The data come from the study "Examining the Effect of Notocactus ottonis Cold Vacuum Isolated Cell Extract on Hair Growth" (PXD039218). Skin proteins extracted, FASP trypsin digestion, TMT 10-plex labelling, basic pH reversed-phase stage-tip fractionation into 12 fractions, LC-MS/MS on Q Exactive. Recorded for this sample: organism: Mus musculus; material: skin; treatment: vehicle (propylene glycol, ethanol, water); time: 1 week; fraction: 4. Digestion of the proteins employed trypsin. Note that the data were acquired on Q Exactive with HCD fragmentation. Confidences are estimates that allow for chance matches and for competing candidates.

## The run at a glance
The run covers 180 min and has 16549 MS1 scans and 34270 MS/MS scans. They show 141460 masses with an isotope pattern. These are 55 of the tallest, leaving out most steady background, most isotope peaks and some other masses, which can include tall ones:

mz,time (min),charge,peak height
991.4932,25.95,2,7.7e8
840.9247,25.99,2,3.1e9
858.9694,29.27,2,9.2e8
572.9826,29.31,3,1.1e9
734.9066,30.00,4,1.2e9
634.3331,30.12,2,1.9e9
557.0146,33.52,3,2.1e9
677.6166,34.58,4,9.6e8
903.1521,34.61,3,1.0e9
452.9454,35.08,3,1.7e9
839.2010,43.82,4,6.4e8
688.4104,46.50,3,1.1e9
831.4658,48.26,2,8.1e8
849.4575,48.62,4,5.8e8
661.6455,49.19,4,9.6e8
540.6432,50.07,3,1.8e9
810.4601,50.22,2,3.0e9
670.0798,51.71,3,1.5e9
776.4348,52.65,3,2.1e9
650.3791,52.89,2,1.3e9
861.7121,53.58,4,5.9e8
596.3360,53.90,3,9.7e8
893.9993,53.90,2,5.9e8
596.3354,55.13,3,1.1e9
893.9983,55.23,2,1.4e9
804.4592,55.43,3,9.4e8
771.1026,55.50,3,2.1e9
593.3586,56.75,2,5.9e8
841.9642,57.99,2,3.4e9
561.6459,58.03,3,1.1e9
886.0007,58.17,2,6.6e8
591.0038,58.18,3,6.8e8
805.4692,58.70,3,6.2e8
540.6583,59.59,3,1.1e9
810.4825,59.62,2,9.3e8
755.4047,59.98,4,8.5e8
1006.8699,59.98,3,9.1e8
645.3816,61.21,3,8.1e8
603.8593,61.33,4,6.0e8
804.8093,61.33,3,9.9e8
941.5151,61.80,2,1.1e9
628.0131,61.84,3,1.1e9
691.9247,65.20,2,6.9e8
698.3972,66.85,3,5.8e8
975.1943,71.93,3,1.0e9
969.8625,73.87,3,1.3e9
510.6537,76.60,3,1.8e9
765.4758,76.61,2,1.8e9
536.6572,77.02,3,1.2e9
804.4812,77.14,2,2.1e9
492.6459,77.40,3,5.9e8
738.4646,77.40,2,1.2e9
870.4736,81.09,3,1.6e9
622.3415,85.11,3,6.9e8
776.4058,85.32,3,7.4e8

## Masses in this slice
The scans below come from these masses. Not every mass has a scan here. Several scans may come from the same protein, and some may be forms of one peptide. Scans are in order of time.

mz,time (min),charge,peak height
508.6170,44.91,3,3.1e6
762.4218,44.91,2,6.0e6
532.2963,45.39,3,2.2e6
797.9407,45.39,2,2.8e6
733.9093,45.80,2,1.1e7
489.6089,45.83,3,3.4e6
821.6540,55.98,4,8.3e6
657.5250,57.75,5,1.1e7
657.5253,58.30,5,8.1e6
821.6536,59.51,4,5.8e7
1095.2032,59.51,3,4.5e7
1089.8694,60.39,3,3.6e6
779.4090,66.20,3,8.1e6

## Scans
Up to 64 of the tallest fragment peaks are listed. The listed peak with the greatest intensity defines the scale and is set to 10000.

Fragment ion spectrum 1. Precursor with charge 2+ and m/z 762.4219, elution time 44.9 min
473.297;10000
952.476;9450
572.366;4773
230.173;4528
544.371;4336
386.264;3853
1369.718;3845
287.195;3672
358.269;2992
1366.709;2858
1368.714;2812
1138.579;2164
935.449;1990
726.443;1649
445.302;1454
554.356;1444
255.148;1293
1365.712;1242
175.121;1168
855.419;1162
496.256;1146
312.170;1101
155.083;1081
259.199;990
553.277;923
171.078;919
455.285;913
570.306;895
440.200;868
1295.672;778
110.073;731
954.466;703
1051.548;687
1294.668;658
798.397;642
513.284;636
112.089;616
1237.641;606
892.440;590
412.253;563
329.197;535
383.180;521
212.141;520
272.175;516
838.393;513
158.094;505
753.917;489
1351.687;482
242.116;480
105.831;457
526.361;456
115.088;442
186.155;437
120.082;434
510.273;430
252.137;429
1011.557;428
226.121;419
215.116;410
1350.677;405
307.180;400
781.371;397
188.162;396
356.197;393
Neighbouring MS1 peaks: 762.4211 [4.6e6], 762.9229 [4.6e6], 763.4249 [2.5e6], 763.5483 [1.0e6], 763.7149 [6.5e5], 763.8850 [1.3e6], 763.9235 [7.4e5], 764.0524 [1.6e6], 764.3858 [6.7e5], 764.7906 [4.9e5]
What each peak is: imm. R-NH3 112.089; internal-PG 155.083; y1-NH3 158.094; y1 175.121; tag ion 230.173; internal-GPS 242.116; internal-PGP 252.137; y2-NH3 255.148; a1 259.199; y2 272.175; b1 287.195; y3-NH3 312.170; y3 329.197; a2 358.269; internal-PGPM 383.180; b2 386.264; internal-PGPMG 440.200; a3 445.302; b3-H2O 455.285; b3 473.297; y5-NH3 496.256; y5 513.284; a4 544.371; y6-NH3 553.277; b4-H2O 554.356; y6 570.306; b4 572.366; b6 726.443; y8-NH3 781.371; y8 798.397; y9-NH3 838.393; y9 855.419; y10-NH3 935.449; y10 952.476; b9 1011.557; y11 1051.548; y12 1138.579; y13 1237.641
Proposed peptides:
  [+229.1629]-GVSVPGPMGPSGPR [0.99]
Protein: Collagen alpha-1(I) chain (Col1a1, P11087, Mus musculus)

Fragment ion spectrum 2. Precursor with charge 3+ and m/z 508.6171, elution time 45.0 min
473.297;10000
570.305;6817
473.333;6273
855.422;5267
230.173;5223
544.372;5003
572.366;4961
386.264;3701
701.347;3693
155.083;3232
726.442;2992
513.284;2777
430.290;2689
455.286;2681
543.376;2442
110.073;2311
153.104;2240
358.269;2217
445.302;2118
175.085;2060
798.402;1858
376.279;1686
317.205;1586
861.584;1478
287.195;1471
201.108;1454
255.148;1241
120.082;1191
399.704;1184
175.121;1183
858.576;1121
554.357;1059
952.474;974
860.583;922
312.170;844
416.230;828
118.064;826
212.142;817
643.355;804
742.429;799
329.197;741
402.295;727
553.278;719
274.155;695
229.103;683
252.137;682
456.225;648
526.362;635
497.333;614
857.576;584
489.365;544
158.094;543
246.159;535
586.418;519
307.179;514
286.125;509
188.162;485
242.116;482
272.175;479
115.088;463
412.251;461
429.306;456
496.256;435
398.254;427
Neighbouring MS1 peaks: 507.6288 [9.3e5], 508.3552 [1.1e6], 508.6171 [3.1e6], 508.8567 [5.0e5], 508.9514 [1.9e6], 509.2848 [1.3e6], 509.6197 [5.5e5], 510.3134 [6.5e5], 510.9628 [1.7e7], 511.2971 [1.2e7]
Same neutral mass as scan 1, in a different charge state and at about the same time. Shared peaks include that scan's y1, y2, y3, y5, y6, y8, y9 and y10.
What each peak is: internal-PG 155.083; y1-NH3 158.094; y1 175.121; internal-PM-CO 201.108; internal-PM 229.103; tag ion 230.173; internal-GPS 242.116; internal-PGP 252.137; y2-NH3 255.148; y2 272.175; internal-GPM 286.125; b1 287.195; y3-NH3 312.170; y3 329.197; a2 358.269; b2 386.264; y8(2+) 399.704; y4 416.230; a3 445.302; b3-H2O 455.286; b3 473.297; y5-NH3 496.256; y5 513.284; a4 544.372; y6-NH3 553.278; b4-H2O 554.357; y6 570.305; b4 572.366; y7 701.347; b6 726.442; y8 798.402; y9 855.422; y10 952.474
Proposed peptides:
  [+229.1629]-GVSVPGPMGPSGPR [0.99]
Protein: Collagen alpha-1(I) chain (Col1a1, P11087, Mus musculus)

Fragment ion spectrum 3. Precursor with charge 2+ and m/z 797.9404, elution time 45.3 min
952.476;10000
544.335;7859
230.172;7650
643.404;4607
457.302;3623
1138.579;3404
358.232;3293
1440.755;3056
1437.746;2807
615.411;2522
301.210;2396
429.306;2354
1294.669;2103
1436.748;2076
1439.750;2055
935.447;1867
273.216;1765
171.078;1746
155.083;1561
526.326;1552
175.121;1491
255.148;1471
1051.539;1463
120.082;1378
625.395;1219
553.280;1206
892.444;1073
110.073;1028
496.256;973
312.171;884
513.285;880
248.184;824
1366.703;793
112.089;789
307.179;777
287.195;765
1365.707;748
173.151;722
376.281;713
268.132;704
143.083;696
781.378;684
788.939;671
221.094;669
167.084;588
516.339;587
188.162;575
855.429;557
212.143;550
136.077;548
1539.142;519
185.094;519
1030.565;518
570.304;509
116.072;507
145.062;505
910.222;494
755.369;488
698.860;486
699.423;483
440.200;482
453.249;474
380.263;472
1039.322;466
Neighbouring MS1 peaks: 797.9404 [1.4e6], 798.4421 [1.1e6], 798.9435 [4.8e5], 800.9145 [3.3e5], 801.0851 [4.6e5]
Compared with scan 2, the neutral mass is about 71.04 Da heavier. Recurring here: scan 2's y1, y5, y6, y9 and y10. Moved by the same mass: scan 2's b1 to 358.232 (b2 here), b2 to 457.302 (b3 here), b3 to 544.335 (b4 here), b4 to 643.404 (b5 here).
What each peak is: imm. R-NH3 112.089; internal-SG 145.062; internal-PG 155.083; internal-PS-H2O 167.084; y1 175.121; internal-PS 185.094; tag ion 230.172; y2-NH3 255.148; a1 273.216; b1 301.210; y3-NH3 312.171; b2 358.232; a3 429.306; internal-PGPMG 440.200; b3 457.302; y5-NH3 496.256; y5 513.285; a4 516.339; b4-H2O 526.326; b4 544.335; y6-NH3 553.280; y6 570.304; a5 615.411; b5-H2O 625.395; b5 643.404; y8-NH3 781.378; precursor-H2O(2+) 788.939; y9 855.429; y10-NH3 935.447; y10 952.476; y11 1051.539; y12 1138.579; y14 1294.669
Proposed peptides:
  [+229.1629]-AGVSVPGPMGPSGPR [0.99]
Protein: Collagen alpha-1(I) chain (Col1a1, P11087, Mus musculus)

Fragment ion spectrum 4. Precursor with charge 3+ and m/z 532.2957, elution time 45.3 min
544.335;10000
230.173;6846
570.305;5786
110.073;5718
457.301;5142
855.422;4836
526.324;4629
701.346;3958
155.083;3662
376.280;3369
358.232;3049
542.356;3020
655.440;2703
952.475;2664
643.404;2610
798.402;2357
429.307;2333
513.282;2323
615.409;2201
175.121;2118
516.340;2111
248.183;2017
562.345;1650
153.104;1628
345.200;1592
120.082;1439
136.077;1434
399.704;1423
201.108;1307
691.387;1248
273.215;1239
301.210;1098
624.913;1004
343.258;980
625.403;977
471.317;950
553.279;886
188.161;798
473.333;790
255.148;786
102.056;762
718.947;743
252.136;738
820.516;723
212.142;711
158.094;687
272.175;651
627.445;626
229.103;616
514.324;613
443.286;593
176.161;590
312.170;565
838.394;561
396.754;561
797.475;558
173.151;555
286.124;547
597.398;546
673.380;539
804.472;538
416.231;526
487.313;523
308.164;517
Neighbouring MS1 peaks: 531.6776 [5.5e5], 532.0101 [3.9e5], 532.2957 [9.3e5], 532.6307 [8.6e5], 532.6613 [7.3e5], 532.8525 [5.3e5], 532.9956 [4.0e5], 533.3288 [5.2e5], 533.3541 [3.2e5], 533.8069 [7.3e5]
The same neutral mass as scan 3, in a different charge state and at about the same time. Recurring here: scan 3's b3, b4, b5, y1, y5, y6, y9 and y10.
What each peak is: internal-PG 155.083; y1-NH3 158.094; y1 175.121; internal-PM-CO 201.108; internal-PM 229.103; tag ion 230.173; internal-PGP 252.136; y2-NH3 255.148; y2 272.175; a1 273.215; internal-GPM 286.124; b1 301.210; y3-NH3 312.170; b2 358.232; y8(2+) 399.704; y4 416.231; a3 429.307; b3 457.301; y5 513.282; a4 516.340; b4-H2O 526.324; b4 544.335; y6-NH3 553.279; y6 570.305; a5 615.409; b5 643.404; y7 701.346; b7 797.475; y8 798.402; y9-NH3 838.394; y9 855.422; y10 952.475
Proposed peptides:
  [+229.1629]-AGVSVPGPMGPSGPR [0.99]
Protein: Collagen alpha-1(I) chain (Col1a1, P11087, Mus musculus)

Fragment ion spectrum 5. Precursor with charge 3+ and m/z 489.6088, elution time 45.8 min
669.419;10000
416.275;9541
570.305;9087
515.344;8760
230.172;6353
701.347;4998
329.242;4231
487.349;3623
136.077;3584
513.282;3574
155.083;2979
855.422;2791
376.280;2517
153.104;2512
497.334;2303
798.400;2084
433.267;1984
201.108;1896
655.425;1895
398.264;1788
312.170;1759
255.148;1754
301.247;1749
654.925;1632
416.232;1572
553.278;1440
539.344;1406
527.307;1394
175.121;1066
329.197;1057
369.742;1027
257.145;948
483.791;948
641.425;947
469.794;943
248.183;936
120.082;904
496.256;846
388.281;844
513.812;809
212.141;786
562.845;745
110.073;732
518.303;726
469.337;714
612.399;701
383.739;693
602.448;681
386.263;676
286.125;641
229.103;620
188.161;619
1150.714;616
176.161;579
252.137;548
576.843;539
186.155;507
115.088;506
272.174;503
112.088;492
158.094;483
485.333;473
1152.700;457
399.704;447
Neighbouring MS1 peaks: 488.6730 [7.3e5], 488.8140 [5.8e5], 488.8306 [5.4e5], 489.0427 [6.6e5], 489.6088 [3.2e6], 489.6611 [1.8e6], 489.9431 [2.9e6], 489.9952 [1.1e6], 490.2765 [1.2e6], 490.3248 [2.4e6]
Against scan 1, the neutral mass is about 57.02 Da lighter. The peaks in common include scan 1's y1, y2, y3, y5, y6, y8 and y9. Shifted by that mass: scan 1's b2 to 329.242 (b1 here), b3 to 416.275 (b2 here), b4 to 515.344 (b3 here), b6 to 669.419 (b5 here).
What each peak is: imm. R-NH3 112.088; internal-PG 155.083; y1-NH3 158.094; y1 175.121; internal-PM-CO 201.108; internal-PM 229.103; tag ion 230.172; internal-PGP 252.137; y2-NH3 255.148; y5(2+) 257.145; y2 272.174; internal-GPM 286.125; a1 301.247; y3-NH3 312.170; y3 329.197; b1 329.242; a2 388.281; b2-H2O 398.264; y8(2+) 399.704; y4 416.232; b2 416.275; a3 487.349; y5-NH3 496.256; b3-H2O 497.334; y5 513.282; b3 515.344; y6-NH3 553.278; y6 570.305; b4 612.399; a5 641.425; b5 669.419; y7 701.347; y8 798.400; y9 855.422
Proposed peptides:
  [+229.1629]-VSVPGPMGPSGPR [0.99]
Protein: Collagen alpha-1(I) chain (Col1a1, P11087, Mus musculus)

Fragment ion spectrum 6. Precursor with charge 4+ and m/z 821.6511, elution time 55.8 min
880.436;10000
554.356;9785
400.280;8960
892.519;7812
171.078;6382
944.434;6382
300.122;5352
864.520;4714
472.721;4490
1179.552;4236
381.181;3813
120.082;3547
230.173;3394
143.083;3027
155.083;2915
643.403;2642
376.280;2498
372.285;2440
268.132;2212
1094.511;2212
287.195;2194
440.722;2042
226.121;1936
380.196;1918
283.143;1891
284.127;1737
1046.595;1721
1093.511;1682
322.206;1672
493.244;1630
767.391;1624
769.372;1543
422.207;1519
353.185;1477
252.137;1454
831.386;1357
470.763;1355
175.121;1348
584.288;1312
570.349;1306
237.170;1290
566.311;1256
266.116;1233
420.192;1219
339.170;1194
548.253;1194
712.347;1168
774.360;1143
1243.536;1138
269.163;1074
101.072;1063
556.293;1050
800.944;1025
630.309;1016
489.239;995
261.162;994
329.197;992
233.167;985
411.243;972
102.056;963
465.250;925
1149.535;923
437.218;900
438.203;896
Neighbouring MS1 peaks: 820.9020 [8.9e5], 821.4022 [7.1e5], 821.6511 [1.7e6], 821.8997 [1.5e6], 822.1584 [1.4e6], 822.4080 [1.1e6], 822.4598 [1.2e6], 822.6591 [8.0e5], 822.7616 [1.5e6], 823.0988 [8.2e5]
What each peak is: imm. Q 101.072; imm. E 102.056; imm. F 120.082; y1 175.121; internal-GAP 226.121; tag ion 230.173; internal-PGP 252.137; internal-PGE-H2O 266.116; internal-GPP[+15.9949] 268.132; internal-GPQ 283.143; internal-PGE 284.127; b1 287.195; internal-GEP[+15.9949] 300.122; y3 329.197; internal-PP[+15.9949]GA 339.170; a2 372.285; internal-PGPQ 380.196; internal-PPGE 381.181; b2 400.280; internal-PGPP[+15.9949]G 422.207; internal-PGPQG 437.218; y10-CH4SO(2+) 440.722; y10(2+) 472.721; internal-PGPP[+15.9949]GA 493.244; b4 554.356; y6-CH4SO 566.311; internal-PGPQGF 584.288; y6 630.309; y9-CH4SO 767.391; y8 774.360; y9 831.386; a8 864.520; y10-CH4SO 880.436; b8 892.519; y10 944.434; b10 1046.595; y13-CH4SO 1179.552
Proposed peptides:
  [+229.1629]-GLPGPP[+15.9949]GAPGPQGFQGPPGEP[+15.9949]GEP[+15.9949]GGSGPM[+15.9949]GPR [0.30]
  [+229.1629]-GLPGPP[+15.9949]GAPGPQGFQGPPGEP[+15.9949]GEP[+15.9949]GGSGP[+15.9949]MGPR [0.05]
Too few site-determining ions to place the modification firmly.
Protein: Collagen alpha-1(I) chain (Col1a1, P11087, Mus musculus), if the peptide is right

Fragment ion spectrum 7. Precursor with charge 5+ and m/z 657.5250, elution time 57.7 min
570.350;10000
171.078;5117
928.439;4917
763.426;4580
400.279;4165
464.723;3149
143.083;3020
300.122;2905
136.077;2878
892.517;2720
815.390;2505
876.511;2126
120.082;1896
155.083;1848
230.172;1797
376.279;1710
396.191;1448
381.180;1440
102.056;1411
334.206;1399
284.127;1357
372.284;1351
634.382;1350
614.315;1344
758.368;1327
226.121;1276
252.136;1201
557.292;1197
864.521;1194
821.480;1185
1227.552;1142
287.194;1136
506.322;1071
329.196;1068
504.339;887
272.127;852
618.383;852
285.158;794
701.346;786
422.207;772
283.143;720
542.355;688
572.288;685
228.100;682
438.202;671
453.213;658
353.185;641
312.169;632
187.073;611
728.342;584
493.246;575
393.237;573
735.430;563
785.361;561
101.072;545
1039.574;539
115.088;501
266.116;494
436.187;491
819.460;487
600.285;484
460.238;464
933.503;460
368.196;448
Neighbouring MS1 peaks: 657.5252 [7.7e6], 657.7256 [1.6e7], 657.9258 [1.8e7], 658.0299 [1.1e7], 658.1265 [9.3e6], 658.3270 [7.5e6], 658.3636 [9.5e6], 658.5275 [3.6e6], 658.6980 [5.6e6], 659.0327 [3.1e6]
What each peak is: imm. Q 101.072; imm. E 102.056; imm. F 120.082; internal-P[+15.9949]G-CO 143.083; internal-GP 155.083; internal-P[+15.9949]G 171.078; internal-GE 187.073; internal-PQ 226.121; internal-P[+15.9949]GG 228.100; tag ion 230.172; internal-GPP 252.136; internal-PGE-H2O 266.116; internal-GPQ 283.143; internal-PGE 284.127; b1 287.194; internal-GEP[+15.9949] 300.122; y3-NH3 312.169; y3 329.196; a2 372.284; internal-PPGE 381.180; internal-P[+15.9949]GPQ 396.191; b2 400.279; internal-P[+15.9949]GPPG 422.207; internal-P[+15.9949]GPQG 453.213; y4 460.238; y10(2+) 464.723; internal-P[+15.9949]GPPGA 493.246; a4 542.355; y5 557.292; b4 570.350; y32(5+) 600.285; y6 614.315; y7 701.346; y8 758.368; y9 815.390; b7 821.480; a8 864.521; b8 892.517; y10 928.439; y13 1227.552
Proposed peptides:
  [+229.1629]-GLP[+15.9949]GPPGAP[+15.9949]GPQGFQGPPGEP[+15.9949]GEP[+15.9949]GGSGPMGPR [0.20]
  [+229.1629]-GLP[+15.9949]GPPGAPGPQGFQGPP[+15.9949]GEP[+15.9949]GEP[+15.9949]GGSGPMGPR [0.15]
Too few site-determining ions to place the modification firmly.
Protein: Collagen alpha-1(I) chain (Col1a1, P11087, Mus musculus), if the peptide is right

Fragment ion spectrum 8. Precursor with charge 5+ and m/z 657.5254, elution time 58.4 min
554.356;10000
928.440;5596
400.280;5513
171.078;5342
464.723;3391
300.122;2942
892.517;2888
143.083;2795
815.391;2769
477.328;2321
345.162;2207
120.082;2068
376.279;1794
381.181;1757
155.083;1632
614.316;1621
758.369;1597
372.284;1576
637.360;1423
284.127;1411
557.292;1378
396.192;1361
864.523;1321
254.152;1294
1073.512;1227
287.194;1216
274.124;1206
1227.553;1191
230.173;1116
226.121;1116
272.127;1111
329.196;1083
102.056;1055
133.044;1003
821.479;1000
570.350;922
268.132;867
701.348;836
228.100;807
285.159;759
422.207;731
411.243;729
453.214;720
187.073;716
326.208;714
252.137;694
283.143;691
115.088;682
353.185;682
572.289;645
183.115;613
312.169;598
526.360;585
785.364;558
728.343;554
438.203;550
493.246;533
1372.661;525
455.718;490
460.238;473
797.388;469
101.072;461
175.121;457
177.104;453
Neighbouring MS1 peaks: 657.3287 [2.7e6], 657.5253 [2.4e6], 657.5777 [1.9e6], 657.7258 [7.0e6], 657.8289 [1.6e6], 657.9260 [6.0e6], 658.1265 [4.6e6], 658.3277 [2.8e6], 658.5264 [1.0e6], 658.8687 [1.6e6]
What each peak is: imm. Q 101.072; imm. E 102.056; imm. F 120.082; internal-P[+15.9949]G-CO 143.083; internal-PG 155.083; internal-P[+15.9949]G 171.078; y1 175.121; internal-GE 187.073; internal-PQ 226.121; internal-P[+15.9949]GG 228.100; tag ion 230.173; internal-PGP 252.137; internal-GPP[+15.9949] 268.132; internal-GPQ 283.143; internal-PGE 284.127; b1 287.194; internal-GEP[+15.9949] 300.122; y3-NH3 312.169; y3 329.196; a2 372.284; internal-PPGE 381.181; internal-P[+15.9949]GPQ 396.192; b2 400.280; internal-PGPP[+15.9949]G 422.207; internal-P[+15.9949]GPQG 453.214; y10-H2O(2+) 455.718; y4 460.238; y10(2+) 464.723; internal-PGPP[+15.9949]GA 493.246; a4 526.360; b4 554.356; y5 557.292; y6 614.316; y7 701.348; y8 758.369; y9 815.391; b7 821.479; a8 864.523; b8 892.517; y10 928.440; y13 1227.553
Proposed peptides:
  [+229.1629]-GLPGPP[+15.9949]GAP[+15.9949]GPQGFQGPPGEP[+15.9949]GEP[+15.9949]GGSGPMGPR [0.20]
  [+229.1629]-GLPGPP[+15.9949]GAPGPQGFQGPP[+15.9949]GEP[+15.9949]GEP[+15.9949]GGSGPMGPR [0.15]
Too few site-determining ions to place the modification firmly.
Protein: Collagen alpha-1(I) chain (Col1a1, P11087, Mus musculus), if the peptide is right

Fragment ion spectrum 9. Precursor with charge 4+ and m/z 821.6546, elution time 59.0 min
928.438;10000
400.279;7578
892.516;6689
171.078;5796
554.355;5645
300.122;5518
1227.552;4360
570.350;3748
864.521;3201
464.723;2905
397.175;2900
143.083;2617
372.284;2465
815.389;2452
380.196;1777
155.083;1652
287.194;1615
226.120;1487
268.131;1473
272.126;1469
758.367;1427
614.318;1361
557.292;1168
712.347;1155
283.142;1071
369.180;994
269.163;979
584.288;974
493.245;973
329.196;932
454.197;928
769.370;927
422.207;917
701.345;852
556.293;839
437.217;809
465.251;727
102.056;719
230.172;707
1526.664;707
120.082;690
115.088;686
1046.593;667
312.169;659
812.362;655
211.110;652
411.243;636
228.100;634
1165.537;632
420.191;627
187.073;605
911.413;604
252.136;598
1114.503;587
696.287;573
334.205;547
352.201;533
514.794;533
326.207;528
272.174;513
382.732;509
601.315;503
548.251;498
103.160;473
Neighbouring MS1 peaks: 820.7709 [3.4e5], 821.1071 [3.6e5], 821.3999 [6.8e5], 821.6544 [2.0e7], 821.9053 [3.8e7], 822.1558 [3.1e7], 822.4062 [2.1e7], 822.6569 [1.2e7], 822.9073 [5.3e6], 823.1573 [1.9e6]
What each peak is: imm. E 102.056; imm. F 120.082; internal-P[+15.9949]G-CO 143.083; internal-GP 155.083; internal-P[+15.9949]G 171.078; internal-GE 187.073; internal-PP[+15.9949] 211.110; internal-PQ 226.120; internal-P[+15.9949]GG 228.100; tag ion 230.172; internal-GPP 252.136; internal-P[+15.9949]GP 268.131; y2 272.174; internal-GPQ 283.142; b1 287.194; internal-P[+15.9949]GE 300.122; y3-NH3 312.169; y3 329.196; a2 372.284; internal-PGPQ 380.196; internal-PP[+15.9949]GE 397.175; b2 400.279; internal-P[+15.9949]GPPG 422.207; internal-PGPQG 437.217; y10(2+) 464.723; internal-P[+15.9949]GPPGA 493.245; y5 557.292; b4 570.350; internal-PGPQGF 584.288; y6 614.318; y7 701.345; y8 758.367; y17(2+) 812.362; y9 815.389; a8 864.521; b8 892.516; y10-NH3 911.413; y10 928.438; b10 1046.593; y12 1114.503; y13 1227.552; y16 1526.664
Proposed peptides:
  [+229.1629]-GLP[+15.9949]GPPGAPGPQGFQGPP[+15.9949]GEP[+15.9949]GEP[+15.9949]GGSGPMGPR [0.35]
  [+229.1629]-GLPGPP[+15.9949]GAPGPQGFQGPP[+15.9949]GEP[+15.9949]GEP[+15.9949]GGSGPMGPR [0.35]
Too few site-determining ions to place the modification firmly.
Protein: Collagen alpha-1(I) chain (Col1a1, P11087, Mus musculus), if the peptide is right

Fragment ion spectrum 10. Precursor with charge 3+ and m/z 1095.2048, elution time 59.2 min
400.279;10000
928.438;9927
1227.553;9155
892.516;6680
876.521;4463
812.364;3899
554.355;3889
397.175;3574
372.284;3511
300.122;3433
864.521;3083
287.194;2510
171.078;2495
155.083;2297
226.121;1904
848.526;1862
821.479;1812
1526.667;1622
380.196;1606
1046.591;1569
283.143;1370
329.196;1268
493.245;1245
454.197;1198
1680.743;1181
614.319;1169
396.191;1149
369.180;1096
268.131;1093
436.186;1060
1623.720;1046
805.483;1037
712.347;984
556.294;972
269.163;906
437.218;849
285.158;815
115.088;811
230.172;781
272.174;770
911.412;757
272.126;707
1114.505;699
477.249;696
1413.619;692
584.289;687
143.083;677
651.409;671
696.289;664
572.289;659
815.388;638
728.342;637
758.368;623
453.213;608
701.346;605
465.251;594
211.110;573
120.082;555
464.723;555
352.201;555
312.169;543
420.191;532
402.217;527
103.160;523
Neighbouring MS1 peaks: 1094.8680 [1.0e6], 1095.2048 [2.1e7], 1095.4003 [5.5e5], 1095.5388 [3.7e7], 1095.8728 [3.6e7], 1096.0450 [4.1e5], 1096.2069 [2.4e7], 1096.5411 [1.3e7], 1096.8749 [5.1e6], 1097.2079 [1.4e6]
What each peak is: imm. F 120.082; internal-P[+15.9949]G-CO 143.083; internal-PG 155.083; internal-P[+15.9949]G 171.078; internal-PP[+15.9949] 211.110; internal-PQ 226.121; tag ion 230.172; internal-GPP[+15.9949] 268.131; y2 272.174; internal-GPQ 283.143; b1 287.194; internal-P[+15.9949]GE 300.122; y3-NH3 312.169; y3 329.196; a2 372.284; internal-PGPQ 380.196; internal-QGPP[+15.9949] 396.191; internal-PP[+15.9949]GE 397.175; b2 400.279; internal-PGPQG 437.218; y10(2+) 464.723; internal-PGPP[+15.9949]GA 493.245; b4 554.355; internal-PGPQGF 584.289; y6 614.319; b5 651.409; y7 701.346; y8 758.368; y17(2+) 812.364; y9 815.388; b7 821.479; a8 864.521; b8 892.516; y10-NH3 911.412; y10 928.438; b10 1046.591; y12 1114.505; y13 1227.553; y15 1413.619; y16 1526.667; y17 1623.720; y18 1680.743
Proposed peptides:
  [+229.1629]-GLPGPP[+15.9949]GAPGPQGFQGPP[+15.9949]GEP[+15.9949]GEP[+15.9949]GGSGPMGPR [0.55]
  [+229.1629]-GLPGPPGAP[+15.9949]GPQGFQGPP[+15.9949]GEP[+15.9949]GEP[+15.9949]GGSGPMGPR [0.15]
Too few site-determining ions to place the modification firmly.
Protein: Collagen alpha-1(I) chain (Col1a1, P11087, Mus musculus), if the peptide is right

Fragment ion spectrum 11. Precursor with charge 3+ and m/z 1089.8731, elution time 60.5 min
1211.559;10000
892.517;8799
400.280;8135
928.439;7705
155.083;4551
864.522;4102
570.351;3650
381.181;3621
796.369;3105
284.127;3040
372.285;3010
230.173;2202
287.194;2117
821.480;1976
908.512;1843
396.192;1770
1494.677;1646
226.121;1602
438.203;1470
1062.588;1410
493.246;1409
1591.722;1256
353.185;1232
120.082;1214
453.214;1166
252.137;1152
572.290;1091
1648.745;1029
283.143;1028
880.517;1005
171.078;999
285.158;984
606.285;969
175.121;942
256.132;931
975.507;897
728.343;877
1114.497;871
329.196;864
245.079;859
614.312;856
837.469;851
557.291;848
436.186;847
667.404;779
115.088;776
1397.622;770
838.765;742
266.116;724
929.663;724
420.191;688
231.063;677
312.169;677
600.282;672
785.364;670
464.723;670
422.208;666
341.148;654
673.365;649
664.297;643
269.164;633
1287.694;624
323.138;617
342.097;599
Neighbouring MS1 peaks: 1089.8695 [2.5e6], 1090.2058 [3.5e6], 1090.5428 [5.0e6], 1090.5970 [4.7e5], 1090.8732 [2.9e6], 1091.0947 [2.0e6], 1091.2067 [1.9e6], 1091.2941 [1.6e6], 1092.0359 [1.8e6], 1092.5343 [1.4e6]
What each peak is: imm. F 120.082; internal-GP 155.083; internal-P[+15.9949]G 171.078; y1 175.121; internal-PQ 226.121; tag ion 230.173; internal-GPP 252.137; internal-PGE-H2O 266.116; internal-GPQ 283.143; internal-PGE 284.127; b1 287.194; y3-NH3 312.169; y3 329.196; internal-GEPG 341.148; a2 372.285; internal-PPGE 381.181; internal-P[+15.9949]GPQ 396.192; b2 400.280; internal-P[+15.9949]GPPG 422.208; internal-PGEPG 438.203; internal-P[+15.9949]GPQG 453.214; y10(2+) 464.723; internal-P[+15.9949]GPPGA 493.246; y5 557.291; b4 570.351; internal-P[+15.9949]GPQGF 600.282; y13(2+) 606.285; y6 614.312; b5 667.404; y17(2+) 796.369; b7 821.480; a8 864.522; b8 892.517; y10 928.439; b10 1062.588; y12 1114.497; y13 1211.559; b12 1287.694; y15 1397.622; y16 1494.677; y17 1591.722; y18 1648.745
Proposed peptides:
  [+229.1629]-GLP[+15.9949]GPPGAP[+15.9949]GPQGFQGPPGEPGEP[+15.9949]GGSGPMGPR [0.70]
Protein: Collagen alpha-1(I) chain (Col1a1, P11087, Mus musculus), if the peptide is right

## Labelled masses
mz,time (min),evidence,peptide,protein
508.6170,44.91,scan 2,[+229.1629]-GVSVPGPMGPSGPR,Col1a1
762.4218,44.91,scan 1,[+229.1629]-GVSVPGPMGPSGPR,Col1a1
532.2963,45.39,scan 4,[+229.1629]-AGVSVPGPMGPSGPR,Col1a1
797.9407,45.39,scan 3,[+229.1629]-AGVSVPGPMGPSGPR,Col1a1
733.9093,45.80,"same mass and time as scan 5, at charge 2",[+229.1629]-VSVPGPMGPSGPR,Col1a1
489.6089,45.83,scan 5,[+229.1629]-VSVPGPMGPSGPR,Col1a1
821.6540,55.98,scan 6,[+229.1629]-GLPGPP[+15.9949]GAPGPQGFQGPPGEP[+15.9949]GEP[+15.9949]GGSGPM[+15.9949]GPR (only a guess),"Col1a1, if the peptide is right"
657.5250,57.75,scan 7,[+229.1629]-GLP[+15.9949]GPPGAP[+15.9949]GPQGFQGPPGEP[+15.9949]GEP[+15.9949]GGSGPMGPR (only a guess),"Col1a1, if the peptide is right"
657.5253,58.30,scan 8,[+229.1629]-GLPGPP[+15.9949]GAP[+15.9949]GPQGFQGPPGEP[+15.9949]GEP[+15.9949]GGSGPMGPR (only a guess),"Col1a1, if the peptide is right"
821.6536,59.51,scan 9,[+229.1629]-GLP[+15.9949]GPPGAPGPQGFQGPP[+15.9949]GEP[+15.9949]GEP[+15.9949]GGSGPMGPR (only a guess),"Col1a1, if the peptide is right"
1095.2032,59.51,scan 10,[+229.1629]-GLPGPP[+15.9949]GAPGPQGFQGPP[+15.9949]GEP[+15.9949]GEP[+15.9949]GGSGPMGPR (uncertain),"Col1a1, if the peptide is right"
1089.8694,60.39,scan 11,[+229.1629]-GLP[+15.9949]GPPGAP[+15.9949]GPQGFQGPPGEPGEP[+15.9949]GGSGPMGPR (uncertain),"Col1a1, if the peptide is right"
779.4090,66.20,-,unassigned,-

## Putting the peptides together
- Scans 1, 2, 3, 4 and 5: 3 peptides of Collagen alpha-1(I) chain (Col1a1, P11087, Mus musculus). These scans cover residues 162-176 of its 1453 residues. Scans 6, 7, 8, 9, 10 and 11 may belong here too.